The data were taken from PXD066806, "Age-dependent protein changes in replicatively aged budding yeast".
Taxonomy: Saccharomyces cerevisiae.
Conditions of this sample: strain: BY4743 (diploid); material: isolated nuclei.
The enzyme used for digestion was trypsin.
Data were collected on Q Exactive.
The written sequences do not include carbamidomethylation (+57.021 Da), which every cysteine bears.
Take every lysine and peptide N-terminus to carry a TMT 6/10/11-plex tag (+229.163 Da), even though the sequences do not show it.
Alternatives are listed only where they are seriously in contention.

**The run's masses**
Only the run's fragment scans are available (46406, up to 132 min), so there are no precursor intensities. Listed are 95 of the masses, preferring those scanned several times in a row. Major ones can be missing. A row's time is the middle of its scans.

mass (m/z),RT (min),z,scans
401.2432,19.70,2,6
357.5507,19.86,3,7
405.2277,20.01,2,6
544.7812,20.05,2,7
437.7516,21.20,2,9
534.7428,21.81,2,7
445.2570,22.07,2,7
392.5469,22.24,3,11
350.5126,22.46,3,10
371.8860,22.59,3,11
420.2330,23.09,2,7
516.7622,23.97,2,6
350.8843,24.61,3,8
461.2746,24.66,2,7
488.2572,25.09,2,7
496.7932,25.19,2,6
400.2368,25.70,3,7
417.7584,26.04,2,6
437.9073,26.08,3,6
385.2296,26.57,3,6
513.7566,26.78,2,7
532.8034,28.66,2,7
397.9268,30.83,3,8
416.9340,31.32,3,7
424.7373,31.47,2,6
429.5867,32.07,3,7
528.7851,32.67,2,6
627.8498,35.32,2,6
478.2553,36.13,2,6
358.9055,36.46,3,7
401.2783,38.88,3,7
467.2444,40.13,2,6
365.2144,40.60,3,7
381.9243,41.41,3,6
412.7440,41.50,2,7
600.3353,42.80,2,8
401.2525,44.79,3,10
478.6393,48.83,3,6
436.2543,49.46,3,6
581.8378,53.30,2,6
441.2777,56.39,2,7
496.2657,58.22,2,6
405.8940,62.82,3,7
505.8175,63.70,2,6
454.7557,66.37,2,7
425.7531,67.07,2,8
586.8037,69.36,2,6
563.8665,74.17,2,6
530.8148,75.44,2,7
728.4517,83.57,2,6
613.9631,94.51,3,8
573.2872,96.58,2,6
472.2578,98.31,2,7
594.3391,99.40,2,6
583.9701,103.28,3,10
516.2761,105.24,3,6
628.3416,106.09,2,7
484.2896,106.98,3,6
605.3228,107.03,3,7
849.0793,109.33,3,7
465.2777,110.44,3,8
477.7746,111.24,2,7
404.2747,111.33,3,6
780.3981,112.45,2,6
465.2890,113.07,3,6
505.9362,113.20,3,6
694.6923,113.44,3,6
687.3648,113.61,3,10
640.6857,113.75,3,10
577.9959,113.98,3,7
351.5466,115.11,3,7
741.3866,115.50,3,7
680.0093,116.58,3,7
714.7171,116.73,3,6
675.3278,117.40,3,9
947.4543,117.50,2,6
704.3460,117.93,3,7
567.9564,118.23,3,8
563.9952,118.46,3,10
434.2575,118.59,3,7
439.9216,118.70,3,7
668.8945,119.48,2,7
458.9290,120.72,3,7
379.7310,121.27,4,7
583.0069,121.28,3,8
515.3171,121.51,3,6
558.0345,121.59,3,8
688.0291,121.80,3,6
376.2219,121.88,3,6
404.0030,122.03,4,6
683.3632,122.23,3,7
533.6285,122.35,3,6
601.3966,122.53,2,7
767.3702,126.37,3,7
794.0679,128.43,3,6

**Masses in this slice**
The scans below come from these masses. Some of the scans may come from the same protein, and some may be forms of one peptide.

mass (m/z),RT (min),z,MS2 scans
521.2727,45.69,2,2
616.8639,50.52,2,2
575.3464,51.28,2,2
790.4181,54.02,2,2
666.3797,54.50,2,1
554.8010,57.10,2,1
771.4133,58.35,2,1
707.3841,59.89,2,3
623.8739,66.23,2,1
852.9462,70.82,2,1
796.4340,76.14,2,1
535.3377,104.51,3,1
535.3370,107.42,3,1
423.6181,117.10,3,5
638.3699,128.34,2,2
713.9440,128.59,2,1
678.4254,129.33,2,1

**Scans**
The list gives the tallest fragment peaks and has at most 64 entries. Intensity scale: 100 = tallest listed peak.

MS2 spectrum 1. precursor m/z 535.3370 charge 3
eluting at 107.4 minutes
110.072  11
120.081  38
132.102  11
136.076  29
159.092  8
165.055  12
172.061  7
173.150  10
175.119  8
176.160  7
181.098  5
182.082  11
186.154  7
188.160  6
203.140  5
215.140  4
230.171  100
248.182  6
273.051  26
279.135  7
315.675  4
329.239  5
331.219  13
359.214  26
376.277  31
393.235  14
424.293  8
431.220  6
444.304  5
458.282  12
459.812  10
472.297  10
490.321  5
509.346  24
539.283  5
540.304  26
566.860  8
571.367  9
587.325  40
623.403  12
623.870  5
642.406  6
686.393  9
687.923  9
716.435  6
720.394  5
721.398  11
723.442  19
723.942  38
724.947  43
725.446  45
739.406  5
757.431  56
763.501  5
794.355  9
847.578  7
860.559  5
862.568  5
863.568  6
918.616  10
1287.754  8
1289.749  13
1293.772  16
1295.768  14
Leading candidate: EIDVAGGKK
Probability: 99%
Runners-up: n/a
From: Small ribosomal subunit protein eS7A (RPS7A, P26786)
Identified fragments: {"cleaved tag": 230.171, "a1": 331.219, "b1": 359.214, "y1": 376.277, "y4²⁺": 424.293, "a2": 444.304, "y5²⁺": 459.812, "b2": 472.297, "y6²⁺": 509.346, "y7²⁺": 566.860, "b3": 587.325, "y8²⁺": 623.403, "b4": 686.393, "b5": 757.431, "y4": 847.578, "y5": 918.616}

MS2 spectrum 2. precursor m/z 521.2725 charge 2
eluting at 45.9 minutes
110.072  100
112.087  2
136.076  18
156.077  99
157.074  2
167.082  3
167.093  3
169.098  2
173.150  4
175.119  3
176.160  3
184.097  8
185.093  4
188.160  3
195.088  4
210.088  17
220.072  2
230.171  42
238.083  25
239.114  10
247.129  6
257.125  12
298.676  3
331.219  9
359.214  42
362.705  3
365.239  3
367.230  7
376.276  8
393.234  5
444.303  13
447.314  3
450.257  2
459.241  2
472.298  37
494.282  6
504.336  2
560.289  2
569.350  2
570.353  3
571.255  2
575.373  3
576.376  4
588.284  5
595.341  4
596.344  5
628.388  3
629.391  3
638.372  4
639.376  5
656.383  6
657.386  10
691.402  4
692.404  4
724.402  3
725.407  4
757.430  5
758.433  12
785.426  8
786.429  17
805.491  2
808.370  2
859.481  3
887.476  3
Leading candidate: EIPSETH
Probability: 98%
Runners-up: n/a
From: Small ribosomal subunit protein eS7A (RPS7A, P26786)
Identified fragments: {"imm H": 110.072, "y1": 156.077, "internal PS-H2O": 167.082, "internal PS": 185.093, "cleaved tag": 230.171, "y2-H2O": 239.114, "y2": 257.125, "a1": 331.219, "b1": 359.214, "a2": 444.303, "b2": 472.298, "b3": 569.350, "a4": 628.388, "b4-H2O": 638.372, "b4": 656.383, "a5": 757.430, "b5": 785.426}

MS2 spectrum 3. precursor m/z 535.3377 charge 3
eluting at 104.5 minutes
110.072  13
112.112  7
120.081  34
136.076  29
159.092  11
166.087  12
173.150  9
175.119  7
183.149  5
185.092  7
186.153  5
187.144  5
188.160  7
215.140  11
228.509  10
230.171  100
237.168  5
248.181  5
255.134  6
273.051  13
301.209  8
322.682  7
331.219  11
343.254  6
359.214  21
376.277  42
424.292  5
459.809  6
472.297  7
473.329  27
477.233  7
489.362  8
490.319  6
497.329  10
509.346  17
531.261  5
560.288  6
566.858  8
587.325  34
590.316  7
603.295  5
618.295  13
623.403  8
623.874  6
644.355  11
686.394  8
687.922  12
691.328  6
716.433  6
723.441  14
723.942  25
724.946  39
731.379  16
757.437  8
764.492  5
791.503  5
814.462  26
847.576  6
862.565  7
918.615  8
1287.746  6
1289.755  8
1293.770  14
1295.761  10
The same precursor as scan 1, but 3 min earlier. Recurring here: scan 1's y1, y4, y4²⁺, y5, y5²⁺, y6²⁺, y7²⁺ and y8²⁺.
Leading candidate: EIDVAGGKK
Probability: 99%
Runners-up: n/a
From: Small ribosomal subunit protein eS7A (RPS7A, P26786)
Identified fragments: {"cleaved tag": 230.171, "a1": 331.219, "b1": 359.214, "y1": 376.277, "y4²⁺": 424.292, "y5²⁺": 459.809, "b2": 472.297, "y6²⁺": 509.346, "y7²⁺": 566.858, "b3": 587.325, "y8²⁺": 623.403, "b4": 686.394, "b5": 757.437, "b6": 814.462, "y4": 847.576, "y5": 918.615}

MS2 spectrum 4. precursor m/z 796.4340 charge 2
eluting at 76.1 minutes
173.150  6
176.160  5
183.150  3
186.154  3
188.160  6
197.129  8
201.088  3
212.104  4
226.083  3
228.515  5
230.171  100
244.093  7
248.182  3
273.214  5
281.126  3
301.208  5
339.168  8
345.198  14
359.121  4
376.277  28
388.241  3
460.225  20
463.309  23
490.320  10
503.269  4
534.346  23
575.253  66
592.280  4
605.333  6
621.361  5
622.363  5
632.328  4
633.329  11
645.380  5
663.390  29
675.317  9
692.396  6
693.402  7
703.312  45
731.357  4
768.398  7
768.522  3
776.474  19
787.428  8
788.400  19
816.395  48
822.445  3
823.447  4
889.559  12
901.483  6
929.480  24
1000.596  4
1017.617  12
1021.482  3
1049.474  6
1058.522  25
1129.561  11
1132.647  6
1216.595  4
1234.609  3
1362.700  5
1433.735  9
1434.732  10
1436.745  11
Leading candidate: DDDQLIEASK
Probability: 99%
Runners-up: n/a
From: Aromatic amino acid aminotransferase 2 (ARO9, P38840)
Identified fragments: {"internal EA": 201.088, "cleaved tag": 230.171, "internal DQ": 244.093, "b1": 345.198, "internal DDQ": 359.121, "y1": 376.277, "b2": 460.225, "y2": 463.309, "y3": 534.346, "b3": 575.253, "y4-H2O": 645.380, "y4": 663.390, "a4": 675.317, "b4": 703.312, "y5": 776.474, "p-H2O²⁺": 787.428, "a5": 788.400, "b5": 816.395, "y6": 889.559, "a6": 901.483, "b6": 929.480, "y7-NH3": 1000.596, "y7": 1017.617, "b7": 1058.522, "b8": 1129.561, "y8": 1132.647, "b9": 1216.595}

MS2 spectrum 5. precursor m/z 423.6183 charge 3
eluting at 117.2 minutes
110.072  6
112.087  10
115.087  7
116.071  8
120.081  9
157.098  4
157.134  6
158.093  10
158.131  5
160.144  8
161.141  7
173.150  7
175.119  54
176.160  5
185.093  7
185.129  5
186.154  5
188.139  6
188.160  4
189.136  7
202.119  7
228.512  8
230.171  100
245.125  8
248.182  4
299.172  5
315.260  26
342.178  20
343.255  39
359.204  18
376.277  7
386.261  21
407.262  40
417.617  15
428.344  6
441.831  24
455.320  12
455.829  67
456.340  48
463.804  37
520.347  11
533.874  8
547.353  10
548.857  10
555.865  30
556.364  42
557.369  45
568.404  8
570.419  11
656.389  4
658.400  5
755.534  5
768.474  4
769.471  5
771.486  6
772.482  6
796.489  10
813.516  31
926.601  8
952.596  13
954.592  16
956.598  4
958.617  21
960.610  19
Leading candidate: ILPKPSR
Probability: 85%
Runners-up: n/a
From: Small ribosomal subunit protein eS7A (RPS7A, P26786) (or a close relative)
Identified fragments: {"imm R-NH3": 112.087, "internal PS-CO": 157.098, "y1-NH3": 158.093, "y1": 175.119, "internal PS": 185.093, "cleaved tag": 230.171, "y2-NH3": 245.125, "a1": 315.260, "y3-NH3": 342.178, "b1": 343.255, "y3": 359.204, "y5²⁺": 407.262, "p-H2O³⁺": 417.617, "a2": 428.344, "internal PK": 455.320, "b4²⁺": 455.829, "b2": 456.340, "y6²⁺": 463.804, "internal LPK": 568.404, "y5-NH3": 796.489, "y5": 813.516, "y6": 926.601}

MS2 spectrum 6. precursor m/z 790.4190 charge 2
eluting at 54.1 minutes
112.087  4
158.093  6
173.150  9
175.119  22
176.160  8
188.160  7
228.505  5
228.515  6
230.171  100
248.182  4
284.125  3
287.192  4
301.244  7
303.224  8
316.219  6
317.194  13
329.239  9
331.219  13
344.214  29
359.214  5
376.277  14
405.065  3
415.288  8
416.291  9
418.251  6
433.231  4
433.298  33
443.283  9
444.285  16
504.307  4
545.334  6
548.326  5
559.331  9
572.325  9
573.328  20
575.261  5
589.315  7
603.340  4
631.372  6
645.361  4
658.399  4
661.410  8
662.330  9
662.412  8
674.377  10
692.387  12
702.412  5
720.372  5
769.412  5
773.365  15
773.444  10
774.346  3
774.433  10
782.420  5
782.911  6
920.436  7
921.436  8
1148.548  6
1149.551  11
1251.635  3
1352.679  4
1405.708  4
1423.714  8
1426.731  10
Leading candidate: no confident match

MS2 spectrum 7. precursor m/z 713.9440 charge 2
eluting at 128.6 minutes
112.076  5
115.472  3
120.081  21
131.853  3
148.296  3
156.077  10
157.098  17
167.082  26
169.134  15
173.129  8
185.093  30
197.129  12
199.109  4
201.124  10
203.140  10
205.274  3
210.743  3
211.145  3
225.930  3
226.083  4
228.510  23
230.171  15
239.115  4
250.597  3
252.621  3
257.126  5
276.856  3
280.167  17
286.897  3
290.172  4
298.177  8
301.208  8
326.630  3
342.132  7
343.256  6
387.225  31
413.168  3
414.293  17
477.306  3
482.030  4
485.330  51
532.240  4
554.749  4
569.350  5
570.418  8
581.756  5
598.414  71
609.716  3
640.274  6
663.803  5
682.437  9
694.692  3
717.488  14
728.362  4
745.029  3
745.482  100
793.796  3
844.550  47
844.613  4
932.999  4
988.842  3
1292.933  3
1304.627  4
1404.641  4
Leading candidate: ALAIFVPVPSLA
Probability: 99%
Runners-up: n/a
From: Small ribosomal subunit protein eS7A (RPS7A, P26786)
Identified fragments: {"imm F": 120.081, "internal PS-CO": 157.098, "internal PS-H2O": 167.082, "internal VP-CO": 169.134, "internal SL-CO": 173.129, "internal PS": 185.093, "internal VP": 197.129, "internal SL": 201.124, "y2": 203.140, "cleaved tag": 230.171, "internal PSL-H2O": 280.167, "y3": 290.172, "internal PSL": 298.177, "b1": 301.208, "y4": 387.225, "b2": 414.293, "b3": 485.330, "a4": 570.418, "b4": 598.414, "a5": 717.488, "b5": 745.482, "b6": 844.550}

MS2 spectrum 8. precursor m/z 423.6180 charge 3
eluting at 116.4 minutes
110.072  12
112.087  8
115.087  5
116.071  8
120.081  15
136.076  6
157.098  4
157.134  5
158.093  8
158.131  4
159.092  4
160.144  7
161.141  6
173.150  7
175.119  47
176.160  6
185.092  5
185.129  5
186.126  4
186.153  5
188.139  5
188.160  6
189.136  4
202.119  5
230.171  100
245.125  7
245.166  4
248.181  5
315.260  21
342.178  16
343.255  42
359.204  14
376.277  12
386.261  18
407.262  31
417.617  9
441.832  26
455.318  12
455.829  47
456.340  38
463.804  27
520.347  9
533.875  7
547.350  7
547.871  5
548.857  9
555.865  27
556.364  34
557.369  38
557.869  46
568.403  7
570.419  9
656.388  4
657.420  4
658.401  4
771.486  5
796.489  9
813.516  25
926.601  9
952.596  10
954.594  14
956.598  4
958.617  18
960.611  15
The same precursor as scan 5. Shared peaks include that scan's b2, b4²⁺, y1, y3, y5, y5²⁺, y6 and y6²⁺.
Leading candidate: ILPKPSR
Probability: 85%
Runners-up: n/a
From: Small ribosomal subunit protein eS7A (RPS7A, P26786) (or a close relative)
Identified fragments: {"imm R-NH3": 112.087, "y1-NH3": 158.093, "y1": 175.119, "cleaved tag": 230.171, "y2-NH3": 245.125, "a1": 315.260, "y3-NH3": 342.178, "b1": 343.255, "y3": 359.204, "y5²⁺": 407.262, "p-H2O³⁺": 417.617, "b4²⁺": 455.829, "b2": 456.340, "y6²⁺": 463.804, "b6²⁺": 547.871, "internal LPK": 568.403, "y5-NH3": 796.489, "y5": 813.516, "y6": 926.601}

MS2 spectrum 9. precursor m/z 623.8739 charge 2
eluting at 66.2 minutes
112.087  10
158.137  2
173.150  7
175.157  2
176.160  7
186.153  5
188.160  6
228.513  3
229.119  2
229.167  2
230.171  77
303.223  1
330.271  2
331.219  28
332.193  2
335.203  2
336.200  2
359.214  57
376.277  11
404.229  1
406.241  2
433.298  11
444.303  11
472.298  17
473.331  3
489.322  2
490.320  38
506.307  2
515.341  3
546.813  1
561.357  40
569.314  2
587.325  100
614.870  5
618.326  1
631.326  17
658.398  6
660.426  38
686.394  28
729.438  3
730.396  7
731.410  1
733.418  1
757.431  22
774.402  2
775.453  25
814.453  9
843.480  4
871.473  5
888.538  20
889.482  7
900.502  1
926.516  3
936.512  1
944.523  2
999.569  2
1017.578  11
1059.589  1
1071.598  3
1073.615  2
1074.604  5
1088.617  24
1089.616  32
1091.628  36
Compared with scan 1, the neutral mass is about 357.26 Da lighter. Recurring here: scan 1's b1, b2, b3, b4, b5 and y1. Shifted by that mass: scan 1's y4 to 490.320 (y3 here), y5 to 561.357 (y4 here).
Leading candidate: EIDVAGGK
Probability: 99%
Runners-up: n/a
From: Small ribosomal subunit protein eS7A (RPS7A, P26786)
Identified fragments: {"internal ID": 229.119, "cleaved tag": 230.171, "a1": 331.219, "b1": 359.214, "y1": 376.277, "y2": 433.298, "a2": 444.303, "b2": 472.298, "y3": 490.320, "y4": 561.357, "b3-H2O": 569.314, "b3": 587.325, "p-H2O²⁺": 614.870, "a4": 658.398, "y5": 660.426, "b4": 686.394, "a5": 729.438, "b5": 757.431, "y6": 775.453, "b6": 814.453, "a7": 843.480, "b7": 871.473, "y7": 888.538}

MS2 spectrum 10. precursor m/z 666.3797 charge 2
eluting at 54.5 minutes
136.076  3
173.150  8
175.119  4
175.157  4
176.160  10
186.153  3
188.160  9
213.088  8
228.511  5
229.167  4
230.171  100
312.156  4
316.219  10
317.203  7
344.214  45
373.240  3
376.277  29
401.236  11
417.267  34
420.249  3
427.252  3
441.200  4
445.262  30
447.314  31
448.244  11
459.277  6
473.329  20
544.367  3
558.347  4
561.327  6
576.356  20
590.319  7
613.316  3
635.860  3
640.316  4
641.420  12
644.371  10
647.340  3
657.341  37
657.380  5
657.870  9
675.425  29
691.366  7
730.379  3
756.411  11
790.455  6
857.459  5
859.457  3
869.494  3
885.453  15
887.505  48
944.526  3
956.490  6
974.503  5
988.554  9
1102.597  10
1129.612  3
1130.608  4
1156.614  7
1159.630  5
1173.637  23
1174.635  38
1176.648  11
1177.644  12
Leading candidate: NTPDVEAK
Probability: 99%
Runners-up: n/a
From: Protease B inhibitor 2 (PBI2, P0CT04)
Identified fragments: {"internal PD": 213.088, "cleaved tag": 230.171, "internal PDV": 312.156, "a1": 316.219, "b1": 344.214, "y1": 376.277, "a2": 417.267, "b2-H2O": 427.252, "internal PDVE": 441.200, "b2": 445.262, "y2": 447.314, "y3-H2O": 558.347, "y3": 576.356, "b4-NH3": 640.316, "b4": 657.341, "p-H2O²⁺": 657.380, "p-NH3²⁺": 657.870, "y4": 675.425, "b5": 756.411, "y5": 790.455, "a6": 857.459, "y6-H2O": 869.494, "b6": 885.453, "y6": 887.505, "b7": 956.490, "y7": 988.554}

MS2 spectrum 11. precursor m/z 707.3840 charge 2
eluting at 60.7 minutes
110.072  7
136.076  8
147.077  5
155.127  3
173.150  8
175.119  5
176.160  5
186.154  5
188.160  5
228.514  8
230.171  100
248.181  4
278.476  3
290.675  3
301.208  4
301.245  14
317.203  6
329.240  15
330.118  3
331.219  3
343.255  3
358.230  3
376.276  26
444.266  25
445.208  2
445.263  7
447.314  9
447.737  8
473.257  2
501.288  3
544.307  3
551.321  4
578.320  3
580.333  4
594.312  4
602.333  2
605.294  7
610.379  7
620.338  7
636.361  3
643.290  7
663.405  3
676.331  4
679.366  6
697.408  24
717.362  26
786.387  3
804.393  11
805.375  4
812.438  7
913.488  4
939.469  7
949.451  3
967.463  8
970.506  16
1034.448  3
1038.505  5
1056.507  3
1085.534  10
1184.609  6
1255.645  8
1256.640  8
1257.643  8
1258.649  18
Leading candidate: VDGTDSYAK
Probability: 99%
Runners-up: n/a
From: Ceramide synthase LAG1 (LAG1, P38703)
Identified fragments: {"imm Y": 136.076, "cleaved tag": 230.171, "a1": 301.245, "b1": 329.240, "y1": 376.276, "b2": 444.266, "y2": 447.314, "b3": 501.288, "b4": 602.333, "y3": 610.379, "y4": 697.408, "b5": 717.362, "b6-H2O": 786.387, "b6": 804.393, "y5": 812.438, "y6": 913.488, "a7": 939.469, "b7-H2O": 949.451, "b7": 967.463, "y7": 970.506, "b8": 1038.505, "y8": 1085.534}

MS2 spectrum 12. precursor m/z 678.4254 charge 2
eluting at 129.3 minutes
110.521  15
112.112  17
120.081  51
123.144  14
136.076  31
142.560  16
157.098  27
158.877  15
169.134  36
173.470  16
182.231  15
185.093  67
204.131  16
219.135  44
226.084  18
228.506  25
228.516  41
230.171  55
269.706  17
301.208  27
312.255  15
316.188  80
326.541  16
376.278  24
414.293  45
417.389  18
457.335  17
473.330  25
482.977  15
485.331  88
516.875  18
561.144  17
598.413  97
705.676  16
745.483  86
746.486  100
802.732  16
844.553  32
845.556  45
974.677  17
Relative to scan 7, the neutral mass is about 71.04 Da lighter. Recurring here: that scan's b1, b2, b3, b4, b5 and b6. Shifted by that mass: that scan's y3 to 219.135 (y2 here), y4 to 316.188 (y3 here).
Leading candidate: ALAIFVPVPSL
Probability: 99%
Runners-up: n/a
From: Small ribosomal subunit protein eS7A (RPS7A, P26786)
Identified fragments: {"imm F": 120.081, "internal PS-CO": 157.098, "internal PS": 185.093, "y2": 219.135, "cleaved tag": 230.171, "b1": 301.208, "y3": 316.188, "b2": 414.293, "a3": 457.335, "b3": 485.331, "b4": 598.413, "b5": 745.483, "b6": 844.553}

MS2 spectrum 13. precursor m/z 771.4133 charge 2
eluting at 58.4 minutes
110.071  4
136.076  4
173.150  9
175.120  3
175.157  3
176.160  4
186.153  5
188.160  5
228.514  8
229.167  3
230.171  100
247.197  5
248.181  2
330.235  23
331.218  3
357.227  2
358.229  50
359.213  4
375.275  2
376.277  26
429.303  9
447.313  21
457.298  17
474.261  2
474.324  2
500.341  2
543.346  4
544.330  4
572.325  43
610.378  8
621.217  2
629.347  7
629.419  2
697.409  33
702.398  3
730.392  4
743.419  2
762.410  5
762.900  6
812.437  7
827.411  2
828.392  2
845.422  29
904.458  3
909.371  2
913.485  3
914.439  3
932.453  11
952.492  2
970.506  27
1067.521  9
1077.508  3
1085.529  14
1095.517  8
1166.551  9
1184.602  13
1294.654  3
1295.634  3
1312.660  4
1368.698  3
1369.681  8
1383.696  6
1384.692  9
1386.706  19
Against scan 11, the neutral mass is about 128.06 Da heavier. Shared peaks include scan 11's y1, y2, y3, y4, y5, y6, y7 and y8. Moved by the same mass: that scan's b1 to 457.298 (b2 here), b2 to 572.325 (b3 here), b3 to 629.347 (b4 here), b4 to 730.392 (b5 here), b5 to 845.422 (b6 here).
Leading candidate: QVDGTDSYAK
Probability: 99%
Runners-up: n/a
From: Ceramide synthase LAG1 (LAG1, P38703)
Identified fragments: {"imm Y": 136.076, "cleaved tag": 230.171, "a1": 330.235, "b1": 358.229, "y1": 376.277, "a2": 429.303, "y2": 447.313, "b2": 457.298, "a3": 544.330, "b3": 572.325, "y3": 610.378, "b4": 629.347, "y4": 697.409, "a5": 702.398, "b5": 730.392, "p-H2O²⁺": 762.410, "p-NH3²⁺": 762.900, "y5": 812.437, "b6-H2O": 827.411, "b6-NH3": 828.392, "b6": 845.422, "a7": 904.458, "y6": 913.485, "b7-H2O": 914.439, "b7": 932.453, "y7-H2O": 952.492, "y7": 970.506, "y8-H2O": 1067.521, "b8-H2O": 1077.508, "y8": 1085.529, "b8": 1095.517, "b9": 1166.551, "y9": 1184.602}

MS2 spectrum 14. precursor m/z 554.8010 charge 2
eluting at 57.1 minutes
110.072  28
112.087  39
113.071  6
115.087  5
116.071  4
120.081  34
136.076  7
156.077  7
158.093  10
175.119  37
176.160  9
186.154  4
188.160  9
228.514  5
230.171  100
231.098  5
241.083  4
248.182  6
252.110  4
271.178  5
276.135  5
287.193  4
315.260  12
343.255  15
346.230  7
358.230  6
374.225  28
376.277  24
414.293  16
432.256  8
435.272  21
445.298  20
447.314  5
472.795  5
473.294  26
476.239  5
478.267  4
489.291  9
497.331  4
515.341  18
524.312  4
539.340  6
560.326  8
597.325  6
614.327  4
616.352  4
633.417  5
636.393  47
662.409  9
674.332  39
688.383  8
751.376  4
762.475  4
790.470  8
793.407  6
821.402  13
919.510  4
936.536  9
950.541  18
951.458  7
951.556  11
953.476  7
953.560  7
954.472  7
Leading candidate: QNSDFLR
Probability: 80%
Runners-up: n/a
From: Aromatic amino acid aminotransferase 2 (ARO9, P38840), if the peptide is right
Identified fragments: {"imm R-NH3": 112.087, "imm F": 120.081, "y1-NH3": 158.093, "y1": 175.119, "cleaved tag": 230.171, "y2-NH3": 271.178, "b1": 358.230, "y3": 435.272, "b4": 674.332, "y6": 751.376, "a5": 793.407, "b5": 821.402}

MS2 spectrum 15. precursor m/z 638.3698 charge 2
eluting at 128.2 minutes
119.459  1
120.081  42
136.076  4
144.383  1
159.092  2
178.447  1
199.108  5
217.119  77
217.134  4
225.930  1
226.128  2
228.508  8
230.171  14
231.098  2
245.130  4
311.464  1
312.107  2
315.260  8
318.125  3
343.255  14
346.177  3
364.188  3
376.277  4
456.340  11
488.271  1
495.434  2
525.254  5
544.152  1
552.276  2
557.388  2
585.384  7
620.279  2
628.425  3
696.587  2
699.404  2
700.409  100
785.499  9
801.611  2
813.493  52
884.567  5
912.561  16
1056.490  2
Leading candidate: ILEDLVFPT
Probability: 99%
Runners-up: n/a
From: Small ribosomal subunit protein eS7A (RPS7A, P26786)
Identified fragments: {"imm F": 120.081, "y2-H2O": 199.108, "y2": 217.119, "internal FP-CO": 217.134, "cleaved tag": 230.171, "internal FP": 245.130, "a1": 315.260, "b1": 343.255, "y3-H2O": 346.177, "y3": 364.188, "b2": 456.340, "a3": 557.388, "b3": 585.384, "b4": 700.409, "a5": 785.499, "b5": 813.493, "a6": 884.567, "b6": 912.561}

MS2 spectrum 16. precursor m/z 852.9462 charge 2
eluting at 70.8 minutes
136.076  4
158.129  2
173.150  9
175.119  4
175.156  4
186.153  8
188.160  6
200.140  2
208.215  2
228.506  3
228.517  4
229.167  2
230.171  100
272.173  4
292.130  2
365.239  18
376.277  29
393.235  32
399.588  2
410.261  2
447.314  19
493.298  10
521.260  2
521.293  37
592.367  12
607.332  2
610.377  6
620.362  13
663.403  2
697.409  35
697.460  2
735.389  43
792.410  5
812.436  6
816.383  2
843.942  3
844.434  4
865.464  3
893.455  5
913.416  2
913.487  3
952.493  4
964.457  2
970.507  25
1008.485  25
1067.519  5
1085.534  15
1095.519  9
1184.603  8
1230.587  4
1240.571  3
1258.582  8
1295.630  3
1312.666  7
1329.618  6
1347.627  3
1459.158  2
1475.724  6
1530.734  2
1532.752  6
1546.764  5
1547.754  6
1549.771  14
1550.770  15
Against scan 13, the neutral mass is about 163.07 Da heavier. Shared peaks include that scan's y2, y3, y4, y5, y6, y7, y8 and y9. Shifted by that mass: that scan's b1 to 521.293 (b2 here), b2 to 620.362 (b3 here), b3 to 735.389 (b4 here), b4 to 792.410 (b5 here), b5 to 893.455 (b6 here).
Leading candidate: YQVDGTDSYAK
Probability: 99%
Runners-up: n/a
From: Ceramide synthase LAG1 (LAG1, P38703)
Identified fragments: {"imm Y": 136.076, "cleaved tag": 230.171, "a1": 365.239, "y1": 376.277, "b1": 393.235, "y2": 447.314, "a2": 493.298, "b2": 521.293, "a3": 592.367, "y3": 610.377, "b3": 620.362, "y4": 697.409, "b4": 735.389, "b5": 792.410, "y5": 812.436, "p-H2O²⁺": 843.942, "p-NH3²⁺": 844.434, "a6": 865.464, "b6": 893.455, "y6": 913.487, "y7-H2O": 952.493, "y7": 970.507, "b7": 1008.485, "y8-H2O": 1067.519, "y8": 1085.534, "b8": 1095.519, "y9": 1184.603, "a9": 1230.587, "b9-H2O": 1240.571, "b9": 1258.582, "y10-NH3": 1295.630, "y10": 1312.666, "b10": 1329.618}

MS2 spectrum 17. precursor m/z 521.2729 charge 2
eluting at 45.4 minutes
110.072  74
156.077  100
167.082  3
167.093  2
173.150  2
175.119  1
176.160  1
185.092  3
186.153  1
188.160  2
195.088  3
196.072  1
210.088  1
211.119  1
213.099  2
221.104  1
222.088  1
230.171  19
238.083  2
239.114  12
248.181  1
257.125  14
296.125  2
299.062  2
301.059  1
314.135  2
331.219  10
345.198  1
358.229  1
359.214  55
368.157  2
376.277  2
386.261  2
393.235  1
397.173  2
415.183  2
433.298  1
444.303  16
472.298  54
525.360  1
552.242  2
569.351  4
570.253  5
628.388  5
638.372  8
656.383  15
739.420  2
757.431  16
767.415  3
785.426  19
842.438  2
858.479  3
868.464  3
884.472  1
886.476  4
Same precursor as scan 2 and at about the same time. The peaks in common include scan 2's b1, b2, b3, b4, b5, y1 and y2.
Leading candidate: EIPSETH
Probability: 99%
Runners-up: n/a
From: Small ribosomal subunit protein eS7A (RPS7A, P26786)
Identified fragments: {"imm H": 110.072, "y1": 156.077, "internal PS-H2O": 167.082, "internal PS": 185.092, "cleaved tag": 230.171, "y2-H2O": 239.114, "y2": 257.125, "internal PSE-H2O": 296.125, "internal PSE": 314.135, "a1": 331.219, "b1": 359.214, "y3-H2O": 368.157, "internal PSET": 415.183, "a2": 444.303, "b2": 472.298, "y5-H2O": 552.242, "b3": 569.351, "y5": 570.253, "a4": 628.388, "b4-H2O": 638.372, "b4": 656.383, "a5": 757.431, "b5-H2O": 767.415, "b5": 785.426, "a6": 858.479, "b6-H2O": 868.464, "b6": 886.476}

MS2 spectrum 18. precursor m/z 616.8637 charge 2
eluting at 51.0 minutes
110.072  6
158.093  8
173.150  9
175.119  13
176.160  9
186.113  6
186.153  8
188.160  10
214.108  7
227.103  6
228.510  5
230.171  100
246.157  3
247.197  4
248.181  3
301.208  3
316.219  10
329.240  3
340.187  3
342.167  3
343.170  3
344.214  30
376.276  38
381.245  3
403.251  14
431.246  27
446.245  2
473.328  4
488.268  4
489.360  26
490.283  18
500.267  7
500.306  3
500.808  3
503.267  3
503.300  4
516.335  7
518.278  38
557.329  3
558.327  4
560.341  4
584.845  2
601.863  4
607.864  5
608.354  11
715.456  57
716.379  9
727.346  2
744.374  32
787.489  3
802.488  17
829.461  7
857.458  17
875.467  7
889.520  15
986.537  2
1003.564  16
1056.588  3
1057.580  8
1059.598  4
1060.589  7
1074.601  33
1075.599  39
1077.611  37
Leading candidate: NSSPELK
Probability: 95%
Runners-up: n/a
From: Small ribosomal subunit protein eS7A (RPS7A, P26786)
Identified fragments: {"internal PE": 227.103, "cleaved tag": 230.171, "a1": 316.219, "internal PEL": 340.187, "b1": 344.214, "y1": 376.276, "a2": 403.251, "b2": 431.246, "y2": 489.360, "a3": 490.283, "b3-H2O": 500.267, "b3": 518.278, "p-H2O²⁺": 607.864, "p-NH3²⁺": 608.354, "y4": 715.456, "a5": 716.379, "b5-NH3": 727.346, "b5": 744.374, "y5": 802.488, "a6": 829.461, "b6": 857.458, "y6": 889.520}

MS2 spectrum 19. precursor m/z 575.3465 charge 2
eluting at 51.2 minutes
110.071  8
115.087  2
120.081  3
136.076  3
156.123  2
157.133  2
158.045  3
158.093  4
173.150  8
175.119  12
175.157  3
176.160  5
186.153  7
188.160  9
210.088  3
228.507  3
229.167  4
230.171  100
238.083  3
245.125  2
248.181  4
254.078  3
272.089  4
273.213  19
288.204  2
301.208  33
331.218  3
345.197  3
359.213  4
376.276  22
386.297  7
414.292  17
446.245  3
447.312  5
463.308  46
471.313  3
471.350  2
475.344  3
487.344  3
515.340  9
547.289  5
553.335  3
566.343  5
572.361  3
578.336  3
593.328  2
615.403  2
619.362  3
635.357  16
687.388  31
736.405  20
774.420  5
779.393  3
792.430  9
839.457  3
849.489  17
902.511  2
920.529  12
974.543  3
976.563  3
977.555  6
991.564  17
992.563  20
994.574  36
Leading candidate: ALTGDSK
Probability: 90%
Runners-up: n/a
From: Ceramide synthase LAG1 (LAG1, P38703)
Identified fragments: {"cleaved tag": 230.171, "a1": 273.213, "b1": 301.208, "y1": 376.276, "a2": 386.297, "b2": 414.292, "y2": 463.308, "a3": 487.344, "b3": 515.340, "p-H2O²⁺": 566.343, "b4": 572.361, "y3": 578.336, "y4": 635.357, "b5": 687.388, "y5": 736.405, "b6": 774.420, "y6": 849.489}

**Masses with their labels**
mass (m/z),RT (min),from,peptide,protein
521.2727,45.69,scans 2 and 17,EIPSETH,RPS7A
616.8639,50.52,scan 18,NSSPELK,RPS7A
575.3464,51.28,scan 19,ALTGDSK,LAG1
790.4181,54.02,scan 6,unlabelled,-
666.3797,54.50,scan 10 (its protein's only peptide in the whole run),NTPDVEAK,PBI2 (rests on one peptide)
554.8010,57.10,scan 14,QNSDFLR (uncertain),"ARO9, if the peptide is right"
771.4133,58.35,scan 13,QVDGTDSYAK,LAG1
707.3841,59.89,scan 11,VDGTDSYAK,LAG1
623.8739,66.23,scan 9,EIDVAGGK,RPS7A
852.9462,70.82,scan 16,YQVDGTDSYAK,LAG1
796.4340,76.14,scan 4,DDDQLIEASK,ARO9
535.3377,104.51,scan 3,EIDVAGGKK,RPS7A
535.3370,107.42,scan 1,EIDVAGGKK,RPS7A
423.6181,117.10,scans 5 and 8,ILPKPSR,RPS7A (or a close relative)
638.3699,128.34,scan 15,ILEDLVFPT,RPS7A
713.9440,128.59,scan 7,ALAIFVPVPSLA,RPS7A
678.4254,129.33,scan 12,ALAIFVPVPSL,RPS7A

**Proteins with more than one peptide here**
- Scans 1, 2, 3, 5, 7, 8, 9, 12, 15, 17 and 18: 8 peptides of Small ribosomal subunit protein eS7A (RPS7A, P26786). These scans cover residues 29-35, 48-68, 98-104, 125-133 and 184-190 of its 190 residues. 1 of the peptides could also come from a close relative.
- Scans 11, 13, 16 and 19: 4 peptides of Ceramide synthase LAG1 (LAG1, P38703). These scans cover residues 56-62 and 118-128 of its 411 residues.